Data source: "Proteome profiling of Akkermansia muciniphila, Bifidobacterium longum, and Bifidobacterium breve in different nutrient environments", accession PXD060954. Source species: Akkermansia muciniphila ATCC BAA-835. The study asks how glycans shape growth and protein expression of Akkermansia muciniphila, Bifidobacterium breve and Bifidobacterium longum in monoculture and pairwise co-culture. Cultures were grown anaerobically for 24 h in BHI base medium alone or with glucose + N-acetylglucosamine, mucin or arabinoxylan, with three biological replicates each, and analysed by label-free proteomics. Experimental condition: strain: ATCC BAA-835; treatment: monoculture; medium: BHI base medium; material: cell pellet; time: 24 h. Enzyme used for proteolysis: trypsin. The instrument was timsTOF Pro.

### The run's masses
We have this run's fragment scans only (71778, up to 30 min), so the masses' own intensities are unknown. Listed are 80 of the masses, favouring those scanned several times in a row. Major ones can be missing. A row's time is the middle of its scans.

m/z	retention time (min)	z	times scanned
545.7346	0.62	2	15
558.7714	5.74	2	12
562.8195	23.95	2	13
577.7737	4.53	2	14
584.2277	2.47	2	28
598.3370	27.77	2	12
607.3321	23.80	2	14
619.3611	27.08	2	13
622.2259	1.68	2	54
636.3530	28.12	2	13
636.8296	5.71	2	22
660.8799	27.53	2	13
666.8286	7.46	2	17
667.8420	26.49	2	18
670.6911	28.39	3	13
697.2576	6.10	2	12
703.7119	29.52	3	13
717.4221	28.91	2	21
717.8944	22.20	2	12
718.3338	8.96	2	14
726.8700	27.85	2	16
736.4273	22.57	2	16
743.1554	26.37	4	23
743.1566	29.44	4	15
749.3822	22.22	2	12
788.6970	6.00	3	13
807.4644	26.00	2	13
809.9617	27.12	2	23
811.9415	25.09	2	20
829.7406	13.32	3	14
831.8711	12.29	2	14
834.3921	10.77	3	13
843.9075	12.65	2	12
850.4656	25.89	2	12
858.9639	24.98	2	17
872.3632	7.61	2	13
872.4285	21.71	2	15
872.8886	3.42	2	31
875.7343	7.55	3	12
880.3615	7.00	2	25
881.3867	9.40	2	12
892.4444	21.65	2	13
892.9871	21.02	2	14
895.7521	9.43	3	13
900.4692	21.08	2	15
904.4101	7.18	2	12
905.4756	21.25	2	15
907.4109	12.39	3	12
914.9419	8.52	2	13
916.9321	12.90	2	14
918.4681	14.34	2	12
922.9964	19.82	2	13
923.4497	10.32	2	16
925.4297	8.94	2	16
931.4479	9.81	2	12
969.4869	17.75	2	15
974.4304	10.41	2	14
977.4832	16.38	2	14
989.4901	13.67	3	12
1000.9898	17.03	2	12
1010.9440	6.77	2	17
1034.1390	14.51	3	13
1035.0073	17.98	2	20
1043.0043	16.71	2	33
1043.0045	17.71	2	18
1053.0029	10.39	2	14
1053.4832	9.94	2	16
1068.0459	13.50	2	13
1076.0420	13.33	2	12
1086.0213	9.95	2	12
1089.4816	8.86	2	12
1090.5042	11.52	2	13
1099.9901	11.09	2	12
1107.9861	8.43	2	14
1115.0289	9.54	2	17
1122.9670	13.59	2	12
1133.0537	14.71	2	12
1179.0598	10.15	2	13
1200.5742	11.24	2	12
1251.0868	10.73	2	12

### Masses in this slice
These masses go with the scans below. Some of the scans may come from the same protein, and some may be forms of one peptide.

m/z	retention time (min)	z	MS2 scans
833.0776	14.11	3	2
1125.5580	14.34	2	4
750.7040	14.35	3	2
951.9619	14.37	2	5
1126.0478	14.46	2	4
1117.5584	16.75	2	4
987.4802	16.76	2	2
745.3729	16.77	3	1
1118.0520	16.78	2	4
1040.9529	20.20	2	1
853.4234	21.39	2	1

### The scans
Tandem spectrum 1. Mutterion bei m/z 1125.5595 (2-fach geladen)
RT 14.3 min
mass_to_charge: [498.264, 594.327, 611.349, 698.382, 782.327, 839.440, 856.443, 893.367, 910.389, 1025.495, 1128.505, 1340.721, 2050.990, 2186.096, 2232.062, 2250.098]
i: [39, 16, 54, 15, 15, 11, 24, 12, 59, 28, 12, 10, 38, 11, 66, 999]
Interpreted peaks: {"498.264": "b5", "594.327": "b6-NH3", "611.349": "b6", "698.382": "b7", "782.327": "y7", "839.440": "b9-NH3", "856.443": "b9", "893.367": "y8-NH3", "910.389": "y8", "1340.721": "b14", "2050.990": "y20", "2250.098": "p"}
Leading candidate: AQLNAISGTGNVTIQM[Oxidation]TDASNK
Reliability: highly likely, 90%
Competing matches: none in contention

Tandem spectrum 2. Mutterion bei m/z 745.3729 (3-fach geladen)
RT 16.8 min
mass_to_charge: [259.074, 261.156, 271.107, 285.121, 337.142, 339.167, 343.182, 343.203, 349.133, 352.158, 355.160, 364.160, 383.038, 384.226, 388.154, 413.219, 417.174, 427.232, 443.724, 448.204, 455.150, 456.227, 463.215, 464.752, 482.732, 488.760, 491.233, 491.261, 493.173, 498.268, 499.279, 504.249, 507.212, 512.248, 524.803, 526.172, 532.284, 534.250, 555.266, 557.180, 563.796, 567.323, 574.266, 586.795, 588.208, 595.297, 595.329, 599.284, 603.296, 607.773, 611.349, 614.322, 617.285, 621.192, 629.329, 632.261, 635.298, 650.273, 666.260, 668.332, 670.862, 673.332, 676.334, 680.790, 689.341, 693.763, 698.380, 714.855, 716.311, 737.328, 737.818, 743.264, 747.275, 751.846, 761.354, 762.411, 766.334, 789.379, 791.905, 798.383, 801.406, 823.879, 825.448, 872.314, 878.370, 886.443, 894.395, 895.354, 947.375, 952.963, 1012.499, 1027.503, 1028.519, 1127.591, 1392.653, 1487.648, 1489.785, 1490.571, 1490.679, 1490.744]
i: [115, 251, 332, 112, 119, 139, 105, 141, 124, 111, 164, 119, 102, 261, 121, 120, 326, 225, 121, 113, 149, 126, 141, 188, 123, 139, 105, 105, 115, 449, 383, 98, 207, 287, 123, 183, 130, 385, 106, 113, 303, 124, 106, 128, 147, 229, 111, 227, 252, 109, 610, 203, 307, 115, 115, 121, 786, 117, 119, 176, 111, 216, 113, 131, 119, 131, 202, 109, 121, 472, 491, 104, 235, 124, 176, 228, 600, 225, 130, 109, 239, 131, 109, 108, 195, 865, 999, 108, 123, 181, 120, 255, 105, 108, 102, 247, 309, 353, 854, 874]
Against scan 1, this peptide measures about 16.01 Da lighter. The peaks in common include that scan's b5, b6 and b7. Shifted by that mass: scan 1's y7 to 766.334, y8 to 894.395.
Interpreted peaks: {"261.156": "y2", "427.232": "b4", "498.268": "b5", "504.249": "y9^2", "534.250": "y5", "595.297": "y11-H2O^2", "611.349": "b6", "617.285": "y6-H2O", "635.298": "y6", "698.380": "b7", "766.334": "y7", "894.395": "y8", "952.963": "y19-NH3^2", "1027.503": "b11"}
Leading candidate: AQLNAISGTGNVTIQMTDASNK
Reliability: almost certain, 99%
Competing matches: none in contention

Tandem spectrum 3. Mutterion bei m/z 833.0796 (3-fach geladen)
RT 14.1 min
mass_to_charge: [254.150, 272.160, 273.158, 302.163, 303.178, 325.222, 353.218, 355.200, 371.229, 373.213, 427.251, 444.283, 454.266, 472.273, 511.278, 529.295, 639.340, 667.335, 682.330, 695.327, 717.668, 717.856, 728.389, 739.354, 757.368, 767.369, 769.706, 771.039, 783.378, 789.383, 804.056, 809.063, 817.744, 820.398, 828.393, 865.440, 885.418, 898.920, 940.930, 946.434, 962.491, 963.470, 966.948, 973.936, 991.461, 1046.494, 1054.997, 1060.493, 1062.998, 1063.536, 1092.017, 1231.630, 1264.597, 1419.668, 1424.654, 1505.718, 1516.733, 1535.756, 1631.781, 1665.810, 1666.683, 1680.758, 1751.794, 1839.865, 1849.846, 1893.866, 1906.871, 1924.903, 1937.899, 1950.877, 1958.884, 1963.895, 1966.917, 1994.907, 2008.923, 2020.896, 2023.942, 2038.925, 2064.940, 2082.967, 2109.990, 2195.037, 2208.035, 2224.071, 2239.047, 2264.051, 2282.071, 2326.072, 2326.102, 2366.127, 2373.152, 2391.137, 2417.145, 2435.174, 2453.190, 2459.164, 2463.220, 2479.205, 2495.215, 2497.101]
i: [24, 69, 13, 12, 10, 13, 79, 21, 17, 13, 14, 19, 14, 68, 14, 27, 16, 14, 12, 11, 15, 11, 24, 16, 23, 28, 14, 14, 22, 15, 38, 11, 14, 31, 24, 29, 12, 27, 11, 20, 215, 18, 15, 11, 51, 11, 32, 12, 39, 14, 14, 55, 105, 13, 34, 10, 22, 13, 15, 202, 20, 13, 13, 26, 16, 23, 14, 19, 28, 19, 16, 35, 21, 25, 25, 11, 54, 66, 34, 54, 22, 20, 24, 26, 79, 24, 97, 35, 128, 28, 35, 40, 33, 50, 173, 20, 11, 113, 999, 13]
Interpreted peaks: {"254.150": "b3-H2O", "272.160": "b3", "353.218": "b4-H2O", "371.229": "b4", "454.266": "b5-H2O", "472.273": "b5", "511.278": "b6-H2O", "529.295": "b6", "639.340": "b7-H2O", "728.389": "b8", "767.369": "y7", "885.418": "y17^2", "1054.997": "y21-H2O^2", "1680.758": "y16-H2O", "1751.794": "y17-H2O", "2008.923": "y20-NH3", "2109.990": "y21-NH3", "2208.035": "y22-H2O"}
Leading candidate: AVTVTGQAAHTVDPSTPPAGEAYTR
Reliability: highly likely, 90%
Competing matches: none in contention

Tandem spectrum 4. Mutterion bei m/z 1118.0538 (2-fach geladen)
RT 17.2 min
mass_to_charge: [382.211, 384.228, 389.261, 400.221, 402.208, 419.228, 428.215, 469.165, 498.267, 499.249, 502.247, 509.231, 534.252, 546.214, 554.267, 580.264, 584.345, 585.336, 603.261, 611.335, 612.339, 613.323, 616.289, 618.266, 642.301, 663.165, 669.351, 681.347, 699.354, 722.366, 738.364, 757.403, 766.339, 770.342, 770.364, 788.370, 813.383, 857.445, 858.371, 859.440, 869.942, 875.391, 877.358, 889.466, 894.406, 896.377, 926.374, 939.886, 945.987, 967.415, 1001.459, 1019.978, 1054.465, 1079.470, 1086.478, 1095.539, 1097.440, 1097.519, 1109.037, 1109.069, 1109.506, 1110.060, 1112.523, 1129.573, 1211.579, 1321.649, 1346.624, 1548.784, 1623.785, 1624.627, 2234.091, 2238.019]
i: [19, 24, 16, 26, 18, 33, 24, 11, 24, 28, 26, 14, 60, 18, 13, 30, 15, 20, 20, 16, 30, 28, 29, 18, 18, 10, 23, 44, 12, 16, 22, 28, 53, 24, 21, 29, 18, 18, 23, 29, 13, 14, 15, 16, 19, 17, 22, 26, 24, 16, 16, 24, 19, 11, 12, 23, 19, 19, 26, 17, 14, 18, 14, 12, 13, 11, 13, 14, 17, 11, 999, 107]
Against scan 2, the neutral mass is about 1.00 Da heavier. The peaks in common include scan 2's y5, y7 and y8. Moved by the same mass: that scan's b6 to 612.339.
Interpreted peaks: {"400.221": "a4", "402.208": "y4-NH3", "419.228": "y4", "428.215": "b4", "499.249": "b5", "534.252": "y5", "584.345": "a6", "612.339": "b6", "618.266": "y6-NH3", "681.347": "b7-H2O", "766.339": "y7", "857.445": "b9", "877.358": "y8-NH3", "894.406": "y8", "1109.037": "p-H2O^2", "1211.579": "b13-NH3", "1321.649": "y12", "1623.785": "y16"}
Leading candidate: AQLN[Deamidated]AISGTGNVTIQMTDASNK
Reliability: more likely than not, 80%
Competing matches: AQ[Deamidated]LNAISGTGNVTIQMTDASNK (less likely, 10%)
The site of the modification is ambiguous.

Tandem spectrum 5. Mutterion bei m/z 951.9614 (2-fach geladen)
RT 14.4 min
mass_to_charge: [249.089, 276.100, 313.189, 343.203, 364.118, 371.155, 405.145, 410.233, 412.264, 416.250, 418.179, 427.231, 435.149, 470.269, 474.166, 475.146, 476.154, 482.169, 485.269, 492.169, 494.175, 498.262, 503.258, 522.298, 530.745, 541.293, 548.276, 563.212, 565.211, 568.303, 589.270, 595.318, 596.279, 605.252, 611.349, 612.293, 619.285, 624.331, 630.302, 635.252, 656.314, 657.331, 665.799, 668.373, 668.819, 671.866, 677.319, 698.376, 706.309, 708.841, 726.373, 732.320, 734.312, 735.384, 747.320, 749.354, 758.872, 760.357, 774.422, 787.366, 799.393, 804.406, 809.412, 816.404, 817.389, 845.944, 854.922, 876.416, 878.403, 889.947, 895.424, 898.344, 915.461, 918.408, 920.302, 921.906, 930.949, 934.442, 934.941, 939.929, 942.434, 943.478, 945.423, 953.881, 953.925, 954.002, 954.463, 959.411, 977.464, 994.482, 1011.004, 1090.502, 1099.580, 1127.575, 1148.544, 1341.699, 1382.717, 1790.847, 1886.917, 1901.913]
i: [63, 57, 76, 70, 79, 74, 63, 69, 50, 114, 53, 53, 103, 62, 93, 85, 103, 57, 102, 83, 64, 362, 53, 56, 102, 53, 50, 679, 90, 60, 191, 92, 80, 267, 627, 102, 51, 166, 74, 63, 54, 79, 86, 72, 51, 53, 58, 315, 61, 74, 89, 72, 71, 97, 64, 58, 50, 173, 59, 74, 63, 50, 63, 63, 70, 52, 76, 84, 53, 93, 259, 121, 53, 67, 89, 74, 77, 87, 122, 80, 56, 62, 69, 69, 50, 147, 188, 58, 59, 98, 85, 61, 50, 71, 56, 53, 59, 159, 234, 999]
Interpreted peaks: {"313.189": "b3", "427.231": "b4", "498.262": "b5", "611.349": "b6", "698.376": "b7", "876.416": "y8", "1148.544": "y11"}
Leading candidate: AQLNAISGTGNVTVQM[Oxidation]ADP
Reliability: more likely than not, 65%
Competing matches: none in contention

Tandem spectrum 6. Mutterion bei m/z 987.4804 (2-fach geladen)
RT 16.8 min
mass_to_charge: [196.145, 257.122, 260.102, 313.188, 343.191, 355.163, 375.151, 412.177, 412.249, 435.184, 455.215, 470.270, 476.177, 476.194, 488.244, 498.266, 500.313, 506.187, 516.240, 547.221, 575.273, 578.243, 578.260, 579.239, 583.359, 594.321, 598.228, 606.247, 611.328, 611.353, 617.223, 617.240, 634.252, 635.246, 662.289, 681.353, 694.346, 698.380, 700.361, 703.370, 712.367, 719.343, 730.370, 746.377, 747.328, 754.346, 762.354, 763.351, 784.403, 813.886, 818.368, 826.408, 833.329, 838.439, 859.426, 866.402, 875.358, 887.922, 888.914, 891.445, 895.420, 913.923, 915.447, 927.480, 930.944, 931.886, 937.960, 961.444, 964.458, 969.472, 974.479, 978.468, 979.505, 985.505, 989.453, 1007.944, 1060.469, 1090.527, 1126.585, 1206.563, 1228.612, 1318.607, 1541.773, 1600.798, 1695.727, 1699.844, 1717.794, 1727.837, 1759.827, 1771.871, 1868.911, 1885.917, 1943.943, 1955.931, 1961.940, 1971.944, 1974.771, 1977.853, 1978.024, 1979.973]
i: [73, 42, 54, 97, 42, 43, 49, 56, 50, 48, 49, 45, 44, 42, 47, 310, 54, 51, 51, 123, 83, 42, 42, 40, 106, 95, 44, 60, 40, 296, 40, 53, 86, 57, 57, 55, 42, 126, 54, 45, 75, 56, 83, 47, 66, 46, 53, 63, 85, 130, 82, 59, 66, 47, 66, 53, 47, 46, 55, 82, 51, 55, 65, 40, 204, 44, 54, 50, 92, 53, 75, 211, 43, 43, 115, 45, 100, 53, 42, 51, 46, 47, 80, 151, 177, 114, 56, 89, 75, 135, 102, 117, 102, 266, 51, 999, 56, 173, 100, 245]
Interpreted peaks: {"313.188": "b3", "470.270": "a5", "498.266": "b5", "583.359": "a6", "594.321": "b6-NH3", "611.353": "b6", "681.353": "b7-NH3", "698.380": "b7", "747.328": "y7", "838.439": "b9-H2O", "978.468": "p-H2O^2", "1126.585": "b12", "1771.871": "b18", "1868.911": "b19", "1885.917": "y19-NH3"}
Leading candidate: AQLNAISGTGNVTVQMADPS
Reliability: highly likely, 85%
Competing matches: none in contention

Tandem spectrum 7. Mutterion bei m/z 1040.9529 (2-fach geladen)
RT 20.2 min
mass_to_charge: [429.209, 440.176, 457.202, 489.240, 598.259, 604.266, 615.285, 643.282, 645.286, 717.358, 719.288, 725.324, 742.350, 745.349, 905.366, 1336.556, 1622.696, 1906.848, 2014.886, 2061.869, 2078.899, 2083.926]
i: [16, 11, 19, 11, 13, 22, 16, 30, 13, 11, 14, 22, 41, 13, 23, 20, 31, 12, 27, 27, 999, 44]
Interpreted peaks: {"429.209": "a5", "440.176": "b5-NH3", "457.202": "b5", "489.240": "y4", "604.266": "y5", "615.285": "a6", "643.282": "b6", "719.288": "y6", "725.324": "b7-NH3", "742.350": "b7", "905.366": "y7"}
Leading candidate: GN[Deamidated]GNIWVGGM[Oxidation]GNWDDQDAR via the M+2 peak
Reliability: more likely than not, 75%
Competing matches: GNGN[Deamidated]IWVGGM[Oxidation]GNWDDQDAR via the M+2 peak (less likely, 5%)

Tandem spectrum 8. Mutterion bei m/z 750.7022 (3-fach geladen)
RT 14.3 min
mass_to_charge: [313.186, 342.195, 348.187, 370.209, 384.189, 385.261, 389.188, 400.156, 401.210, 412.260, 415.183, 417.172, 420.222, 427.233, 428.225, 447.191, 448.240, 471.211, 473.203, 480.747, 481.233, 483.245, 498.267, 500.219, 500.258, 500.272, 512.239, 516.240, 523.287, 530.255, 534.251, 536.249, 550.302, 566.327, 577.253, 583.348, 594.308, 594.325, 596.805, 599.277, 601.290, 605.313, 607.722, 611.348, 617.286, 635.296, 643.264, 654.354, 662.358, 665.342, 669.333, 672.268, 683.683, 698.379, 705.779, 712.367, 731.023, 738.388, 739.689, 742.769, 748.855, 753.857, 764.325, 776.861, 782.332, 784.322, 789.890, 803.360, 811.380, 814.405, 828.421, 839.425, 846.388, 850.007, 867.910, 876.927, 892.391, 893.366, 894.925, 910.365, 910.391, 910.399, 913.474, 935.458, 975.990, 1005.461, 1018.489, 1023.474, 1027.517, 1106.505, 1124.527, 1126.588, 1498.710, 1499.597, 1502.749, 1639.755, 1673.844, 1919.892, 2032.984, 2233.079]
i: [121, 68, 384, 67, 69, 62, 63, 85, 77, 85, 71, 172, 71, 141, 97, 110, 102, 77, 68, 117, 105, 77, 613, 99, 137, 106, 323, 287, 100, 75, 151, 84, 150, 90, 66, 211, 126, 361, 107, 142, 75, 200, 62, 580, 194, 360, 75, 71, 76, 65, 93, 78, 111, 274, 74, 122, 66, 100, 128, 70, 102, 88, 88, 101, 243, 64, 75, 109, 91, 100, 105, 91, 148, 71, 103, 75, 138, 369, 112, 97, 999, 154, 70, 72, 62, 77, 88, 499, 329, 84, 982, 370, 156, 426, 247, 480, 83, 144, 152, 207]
Same neutral mass as scan 1, in a different charge state and at about the same time. Shared peaks include that scan's b5, b6, b7, y7 and y8.
Interpreted peaks: {"313.186": "b3", "348.187": "y3", "401.210": "y4-H2O", "427.233": "b4", "447.191": "y8-NH3^2", "481.233": "b5-NH3", "498.267": "b5", "512.239": "y9^2", "516.240": "y5-H2O", "534.251": "y5", "594.325": "b6-NH3", "611.348": "b6", "617.286": "y6-H2O", "635.296": "y6", "669.333": "y12^2", "698.379": "b7", "738.388": "b8-NH3", "764.325": "y7-H2O", "776.861": "y15^2", "782.332": "y7", "811.380": "y16-H2O^2", "839.425": "b9-NH3", "846.388": "y8-CH4SO", "867.910": "y17-H2O^2", "876.927": "y17^2", "892.391": "y8-H2O", "893.366": "y8-NH3", "910.391": "y8", "913.474": "b10", "1005.461": "y9-H2O", "1023.474": "y9", "1027.517": "b11", "1106.505": "y10-H2O", "1124.527": "y10", "1126.588": "b12", "1639.755": "y16", "1919.892": "y19-H2O", "2032.984": "y20-H2O"}
Leading candidate: AQLNAISGTGNVTIQM[Oxidation]TDASNK
Reliability: almost certain, 99%
Competing matches: none in contention

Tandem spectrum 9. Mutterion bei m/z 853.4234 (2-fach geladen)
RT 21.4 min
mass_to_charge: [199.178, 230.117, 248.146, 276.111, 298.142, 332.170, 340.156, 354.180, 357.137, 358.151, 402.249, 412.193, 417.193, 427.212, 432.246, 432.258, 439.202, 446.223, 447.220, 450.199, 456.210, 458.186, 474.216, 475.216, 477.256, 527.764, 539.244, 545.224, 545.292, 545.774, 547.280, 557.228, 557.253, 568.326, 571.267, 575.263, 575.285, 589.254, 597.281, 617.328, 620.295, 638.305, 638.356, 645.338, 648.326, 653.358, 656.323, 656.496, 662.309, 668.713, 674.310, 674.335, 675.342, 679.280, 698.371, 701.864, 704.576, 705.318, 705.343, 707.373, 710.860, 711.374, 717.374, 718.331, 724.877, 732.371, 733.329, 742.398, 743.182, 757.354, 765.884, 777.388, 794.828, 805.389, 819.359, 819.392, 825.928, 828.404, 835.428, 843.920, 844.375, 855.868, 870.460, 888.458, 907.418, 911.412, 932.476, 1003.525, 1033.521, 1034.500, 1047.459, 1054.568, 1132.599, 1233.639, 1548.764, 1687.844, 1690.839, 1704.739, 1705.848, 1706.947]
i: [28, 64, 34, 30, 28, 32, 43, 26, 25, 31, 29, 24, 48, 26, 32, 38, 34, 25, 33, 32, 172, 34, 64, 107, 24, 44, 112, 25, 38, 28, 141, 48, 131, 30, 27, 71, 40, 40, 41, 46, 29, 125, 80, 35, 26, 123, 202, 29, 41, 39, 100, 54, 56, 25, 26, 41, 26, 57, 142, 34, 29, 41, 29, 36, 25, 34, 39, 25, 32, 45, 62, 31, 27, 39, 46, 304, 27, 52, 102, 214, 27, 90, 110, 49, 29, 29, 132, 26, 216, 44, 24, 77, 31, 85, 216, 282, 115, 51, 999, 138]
Interpreted peaks: {"432.258": "y4", "547.280": "y5", "648.326": "y6", "705.343": "y7", "819.392": "y8", "932.476": "y9", "1033.521": "y10", "1132.599": "y11"}
Leading candidate: GSESVNVTLNGTDISGR
Reliability: highly likely, 90%
Competing matches: none in contention

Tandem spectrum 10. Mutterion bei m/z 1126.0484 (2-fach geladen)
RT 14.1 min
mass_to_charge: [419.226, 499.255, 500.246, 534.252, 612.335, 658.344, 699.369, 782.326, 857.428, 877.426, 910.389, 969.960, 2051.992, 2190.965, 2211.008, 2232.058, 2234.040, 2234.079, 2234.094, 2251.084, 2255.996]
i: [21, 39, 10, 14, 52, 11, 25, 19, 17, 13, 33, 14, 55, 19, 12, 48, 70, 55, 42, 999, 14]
Compared with scan 1, this peptide measures about 0.98 Da heavier. Recurring here: that scan's y7 and y8. Moved by the same mass: that scan's b6 to 612.335, b7 to 699.369, b9 to 857.428, y20 to 2051.992.
Interpreted peaks: {"419.226": "y4", "499.255": "b5", "534.252": "y5", "612.335": "b6", "699.369": "b7", "782.326": "y7", "857.428": "b9", "910.389": "y8", "969.960": "y19^2", "2051.992": "y20", "2251.084": "p"}
Leading candidate: AQLN[Deamidated]AISGTGNVTIQM[Oxidation]TDASNK
Reliability: highly likely, 85%
Competing matches: none in contention

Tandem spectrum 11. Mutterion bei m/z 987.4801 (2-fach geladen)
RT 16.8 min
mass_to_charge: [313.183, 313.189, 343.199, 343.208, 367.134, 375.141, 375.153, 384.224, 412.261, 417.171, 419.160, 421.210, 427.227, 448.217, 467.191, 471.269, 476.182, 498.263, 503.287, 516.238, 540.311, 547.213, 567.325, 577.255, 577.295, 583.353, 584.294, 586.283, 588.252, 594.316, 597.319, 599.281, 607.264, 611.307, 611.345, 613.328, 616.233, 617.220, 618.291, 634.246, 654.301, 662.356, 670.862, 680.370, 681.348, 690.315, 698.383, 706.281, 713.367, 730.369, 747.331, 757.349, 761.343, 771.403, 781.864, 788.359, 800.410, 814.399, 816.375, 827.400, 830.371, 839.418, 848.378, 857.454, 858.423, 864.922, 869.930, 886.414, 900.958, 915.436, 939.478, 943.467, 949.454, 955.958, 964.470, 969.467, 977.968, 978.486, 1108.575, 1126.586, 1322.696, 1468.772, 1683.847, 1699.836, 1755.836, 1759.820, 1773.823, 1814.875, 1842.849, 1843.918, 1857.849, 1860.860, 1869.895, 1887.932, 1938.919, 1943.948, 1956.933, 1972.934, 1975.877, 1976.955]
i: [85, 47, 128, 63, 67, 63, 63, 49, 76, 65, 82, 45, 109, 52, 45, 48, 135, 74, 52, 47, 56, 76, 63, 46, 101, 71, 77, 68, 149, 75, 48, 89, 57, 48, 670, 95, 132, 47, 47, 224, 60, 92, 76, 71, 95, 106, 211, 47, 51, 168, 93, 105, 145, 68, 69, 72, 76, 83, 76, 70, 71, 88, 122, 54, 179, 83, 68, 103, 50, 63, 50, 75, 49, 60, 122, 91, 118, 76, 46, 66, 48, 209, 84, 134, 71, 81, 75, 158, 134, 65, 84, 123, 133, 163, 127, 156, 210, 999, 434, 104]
The same precursor as scan 6 and at about the same time. The peaks in common include scan 6's b3, b5, b6, b7, b12 and y7.
Interpreted peaks: {"313.189": "b3", "427.227": "b4", "498.263": "b5", "583.353": "a6", "594.316": "b6-NH3", "611.345": "b6", "680.370": "b7-H2O", "681.348": "b7-NH3", "698.383": "b7", "747.331": "y7", "830.371": "y8-H2O", "839.418": "b9-NH3", "848.378": "y8", "978.486": "p-H2O^2", "1108.575": "b12-H2O", "1126.586": "b12"}
Leading candidate: AQLNAISGTGNVTVQMADPS
Reliability: highly likely, 90%
Competing matches: none in contention

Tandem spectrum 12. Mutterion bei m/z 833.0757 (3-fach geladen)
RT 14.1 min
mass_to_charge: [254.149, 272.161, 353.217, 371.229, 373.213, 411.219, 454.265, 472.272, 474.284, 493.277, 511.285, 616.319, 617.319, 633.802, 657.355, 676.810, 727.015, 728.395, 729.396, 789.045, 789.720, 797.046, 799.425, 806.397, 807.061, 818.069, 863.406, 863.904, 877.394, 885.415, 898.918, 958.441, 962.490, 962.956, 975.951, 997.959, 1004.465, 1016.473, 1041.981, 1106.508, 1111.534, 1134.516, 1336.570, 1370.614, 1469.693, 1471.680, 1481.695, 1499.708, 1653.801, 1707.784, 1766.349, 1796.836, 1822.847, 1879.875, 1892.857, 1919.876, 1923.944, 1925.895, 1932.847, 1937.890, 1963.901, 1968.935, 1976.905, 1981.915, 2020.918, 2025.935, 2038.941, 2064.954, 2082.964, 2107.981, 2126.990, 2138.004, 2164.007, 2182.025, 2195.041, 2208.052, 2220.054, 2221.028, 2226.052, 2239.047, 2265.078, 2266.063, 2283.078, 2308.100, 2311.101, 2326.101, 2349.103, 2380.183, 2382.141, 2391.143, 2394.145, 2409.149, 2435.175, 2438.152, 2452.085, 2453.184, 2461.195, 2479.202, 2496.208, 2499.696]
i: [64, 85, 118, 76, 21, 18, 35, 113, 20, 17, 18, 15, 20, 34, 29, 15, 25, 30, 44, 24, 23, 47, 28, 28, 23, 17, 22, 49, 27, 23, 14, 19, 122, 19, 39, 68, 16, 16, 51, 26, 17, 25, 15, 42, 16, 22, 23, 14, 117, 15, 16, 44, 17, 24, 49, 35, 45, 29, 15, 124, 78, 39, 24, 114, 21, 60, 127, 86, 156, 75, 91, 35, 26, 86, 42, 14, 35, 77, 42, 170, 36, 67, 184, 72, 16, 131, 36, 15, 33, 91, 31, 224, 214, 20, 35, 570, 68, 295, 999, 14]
The same precursor as scan 3 and at about the same time. Shared peaks include that scan's b3, b4, b5, b8 and y17^2.
Interpreted peaks: {"254.149": "b3-H2O", "272.161": "b3", "353.217": "b4-H2O", "371.229": "b4", "454.265": "b5-H2O", "472.272": "b5", "511.285": "b6-H2O", "617.319": "b13-H2O^2", "657.355": "b7", "728.395": "b8", "799.425": "b9", "885.415": "y17^2", "975.951": "y19-H2O^2", "1004.465": "y20-H2O^2", "1111.534": "b23^2", "1822.847": "y18-H2O", "1968.935": "y19", "2025.935": "y20", "2126.990": "y21", "2208.052": "y22-H2O", "2226.052": "y22", "2409.149": "y24-NH3"}
Leading candidate: AVTVTGQAAHTVDPSTPPAGEAYTR
Reliability: highly likely, 90%
Competing matches: none in contention

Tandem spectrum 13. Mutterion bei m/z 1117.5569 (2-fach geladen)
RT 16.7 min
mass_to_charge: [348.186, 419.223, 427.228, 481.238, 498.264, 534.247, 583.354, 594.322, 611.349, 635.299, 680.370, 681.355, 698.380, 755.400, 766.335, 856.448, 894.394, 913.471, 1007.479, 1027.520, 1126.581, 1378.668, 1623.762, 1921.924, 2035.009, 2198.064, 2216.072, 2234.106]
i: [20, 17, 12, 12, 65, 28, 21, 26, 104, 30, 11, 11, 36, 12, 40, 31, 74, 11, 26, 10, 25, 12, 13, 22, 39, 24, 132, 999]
Same neutral mass as scan 2, in a different charge state and at about the same time. Shared peaks include scan 2's b5, b6, b7, b11, y5, y6, y7 and y8.
Interpreted peaks: {"348.186": "y3", "419.223": "y4", "427.228": "b4", "481.238": "b5-NH3", "498.264": "b5", "534.247": "y5", "583.354": "a6", "594.322": "b6-NH3", "611.349": "b6", "635.299": "y6", "680.370": "b7-H2O", "681.355": "b7-NH3", "698.380": "b7", "755.400": "b8", "766.335": "y7", "856.448": "b9", "894.394": "y8", "913.471": "b10", "1007.479": "y9", "1027.520": "b11", "1126.581": "b12", "1378.668": "y13", "1623.762": "y16", "1921.924": "y19", "2035.009": "y20", "2234.106": "p"}
Leading candidate: AQLNAISGTGNVTIQMTDASNK
Reliability: almost certain, 99%
Competing matches: none in contention

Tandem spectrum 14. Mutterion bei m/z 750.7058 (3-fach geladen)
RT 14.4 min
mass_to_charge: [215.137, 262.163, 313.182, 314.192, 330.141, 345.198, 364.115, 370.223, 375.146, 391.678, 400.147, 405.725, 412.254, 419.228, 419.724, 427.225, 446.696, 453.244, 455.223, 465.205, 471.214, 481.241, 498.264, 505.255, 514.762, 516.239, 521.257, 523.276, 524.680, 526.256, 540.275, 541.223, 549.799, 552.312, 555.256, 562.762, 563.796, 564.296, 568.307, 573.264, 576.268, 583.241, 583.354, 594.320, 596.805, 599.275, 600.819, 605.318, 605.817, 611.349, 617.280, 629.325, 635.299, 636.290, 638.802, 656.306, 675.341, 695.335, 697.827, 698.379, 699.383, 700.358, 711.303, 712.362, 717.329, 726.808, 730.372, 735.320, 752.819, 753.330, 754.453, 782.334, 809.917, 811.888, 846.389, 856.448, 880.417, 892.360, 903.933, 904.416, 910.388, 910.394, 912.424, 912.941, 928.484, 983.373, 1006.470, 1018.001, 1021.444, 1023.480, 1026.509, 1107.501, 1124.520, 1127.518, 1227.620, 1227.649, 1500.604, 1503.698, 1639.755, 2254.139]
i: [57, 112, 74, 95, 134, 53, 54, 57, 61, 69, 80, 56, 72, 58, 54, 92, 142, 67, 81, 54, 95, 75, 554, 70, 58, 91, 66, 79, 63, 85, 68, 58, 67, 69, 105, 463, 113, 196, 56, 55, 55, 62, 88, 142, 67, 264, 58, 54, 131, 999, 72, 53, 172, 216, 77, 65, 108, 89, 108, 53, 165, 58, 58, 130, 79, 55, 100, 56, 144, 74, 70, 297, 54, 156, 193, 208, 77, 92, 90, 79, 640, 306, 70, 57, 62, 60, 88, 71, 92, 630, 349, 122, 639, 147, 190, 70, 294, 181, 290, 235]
The same neutral mass as scan 1, at another charge and at about the same time. Shared peaks include that scan's b5, b6, b7, b9, y7 and y8.
Interpreted peaks: {"215.137": "TI internal", "313.182": "b3", "330.141": "GTGN internal", "364.115": "M[Oxidation]TD internal", "375.146": "TDAS internal", "391.678": "y7^2", "412.254": "LNAI internal", "419.228": "y4", "427.225": "b4", "446.696": "y8-H2O^2", "481.241": "b5-NH3", "498.264": "b5", "516.239": "y5-H2O", "562.762": "y10^2", "583.354": "a6", "594.320": "b6-NH3", "611.349": "b6", "617.280": "y6-H2O", "635.299": "y6", "697.827": "y13^2", "698.379": "b7", "782.334": "y7", "846.389": "y8-CH4SO", "856.448": "b9", "903.933": "y18-NH3^2", "910.394": "y8", "1023.480": "y9", "1107.501": "y10-NH3", "1124.520": "y10", "1227.620": "b13", "1639.755": "y16"}
Leading candidate: AQLNAISGTGNVTIQM[Oxidation]TDASNK
Reliability: almost certain, 99%
Competing matches: none in contention

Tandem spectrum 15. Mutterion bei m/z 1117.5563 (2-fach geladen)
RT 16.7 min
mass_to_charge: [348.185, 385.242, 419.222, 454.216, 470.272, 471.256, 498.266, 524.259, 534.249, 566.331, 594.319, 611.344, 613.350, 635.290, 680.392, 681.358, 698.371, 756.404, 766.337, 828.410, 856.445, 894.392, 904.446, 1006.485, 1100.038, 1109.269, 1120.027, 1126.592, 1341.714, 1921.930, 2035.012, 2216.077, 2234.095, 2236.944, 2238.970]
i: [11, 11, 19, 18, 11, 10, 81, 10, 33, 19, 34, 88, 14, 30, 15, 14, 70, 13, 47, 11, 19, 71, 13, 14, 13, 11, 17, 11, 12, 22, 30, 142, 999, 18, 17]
The same neutral mass as scan 2, in a different charge state and at about the same time. Recurring here: scan 2's b5, b6, b7, y5, y6, y7 and y8.
Interpreted peaks: {"348.185": "y3", "419.222": "y4", "470.272": "a5", "498.266": "b5", "534.249": "y5", "594.319": "b6-NH3", "611.344": "b6", "635.290": "y6", "681.358": "b7-NH3", "698.371": "b7", "766.337": "y7", "856.445": "b9", "894.392": "y8", "904.446": "y18^2", "1126.592": "b12", "1921.930": "y19", "2035.012": "y20", "2234.095": "p"}
Leading candidate: AQLNAISGTGNVTIQMTDASNK
Reliability: almost certain, 99%
Competing matches: none in contention

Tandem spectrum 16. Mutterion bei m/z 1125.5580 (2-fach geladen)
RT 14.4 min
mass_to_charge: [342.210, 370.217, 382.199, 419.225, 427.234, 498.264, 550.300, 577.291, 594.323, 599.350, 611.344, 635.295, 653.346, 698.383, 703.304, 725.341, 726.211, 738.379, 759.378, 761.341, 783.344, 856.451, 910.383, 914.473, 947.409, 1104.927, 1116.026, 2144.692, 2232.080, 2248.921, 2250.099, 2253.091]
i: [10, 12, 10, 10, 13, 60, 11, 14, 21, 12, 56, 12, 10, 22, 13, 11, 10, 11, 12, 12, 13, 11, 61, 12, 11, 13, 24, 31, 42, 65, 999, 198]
Same precursor as scan 1 and at about the same time. Recurring here: scan 1's b5, b6, b7, b9 and y8.
Interpreted peaks: {"419.225": "y4", "427.234": "b4", "498.264": "b5", "594.323": "b6-NH3", "611.344": "b6", "635.295": "y6", "698.383": "b7", "738.379": "b8-NH3", "856.451": "b9", "910.383": "y8", "2250.099": "p"}
Leading candidate: AQLNAISGTGNVTIQM[Oxidation]TDASNK
Reliability: highly likely, 90%
Competing matches: none in contention

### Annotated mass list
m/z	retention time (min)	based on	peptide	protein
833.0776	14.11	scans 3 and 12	AVTVTGQAAHTVDPSTPPAGEAYTR	a variant or close relative of Outer membrane autotransporter barrel domain protein (B2UPY9)
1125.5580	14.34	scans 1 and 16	AQLNAISGTGNVTIQM[Oxidation]TDASNK	Outer membrane autotransporter barrel domain protein (B2UPY9)
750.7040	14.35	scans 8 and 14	AQLNAISGTGNVTIQM[Oxidation]TDASNK	Outer membrane autotransporter barrel domain protein (B2UPY9)
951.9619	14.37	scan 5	AQLNAISGTGNVTVQM[Oxidation]ADP (uncertain)	a variant or close relative of Outer membrane autotransporter barrel domain protein (B2UPY9), if the peptide is right
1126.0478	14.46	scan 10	AQLN[Deamidated]AISGTGNVTIQM[Oxidation]TDASNK	Outer membrane autotransporter barrel domain protein (B2UPY9)
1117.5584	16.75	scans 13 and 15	AQLNAISGTGNVTIQMTDASNK	Outer membrane autotransporter barrel domain protein (B2UPY9)
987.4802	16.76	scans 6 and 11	AQLNAISGTGNVTVQMADPS	a variant or close relative of Outer membrane autotransporter barrel domain protein (B2UPY9)
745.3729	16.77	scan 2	AQLNAISGTGNVTIQMTDASNK	Outer membrane autotransporter barrel domain protein (B2UPY9)
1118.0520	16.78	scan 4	AQLN[Deamidated]AISGTGNVTIQMTDASNK (site uncertain)	Outer membrane autotransporter barrel domain protein (B2UPY9)
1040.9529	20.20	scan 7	GN[Deamidated]GNIWVGGM[Oxidation]GNWDDQDAR via the M+2 peak (uncertain)	a variant or close relative of Outer membrane autotransporter barrel domain protein (B2UPY9)
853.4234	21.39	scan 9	GSESVNVTLNGTDISGR	a variant or close relative of Outer membrane autotransporter barrel domain protein (B2UPY9)

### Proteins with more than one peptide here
- Scans 1, 2, 3, 4, 6, 7, 8, 9, 10, 11, 12, 13, 14, 15 and 16: 5 peptides of Outer membrane autotransporter barrel domain protein (Amuc_0687, B2UPY9) or of its close relatives. Scan 5 may belong here too.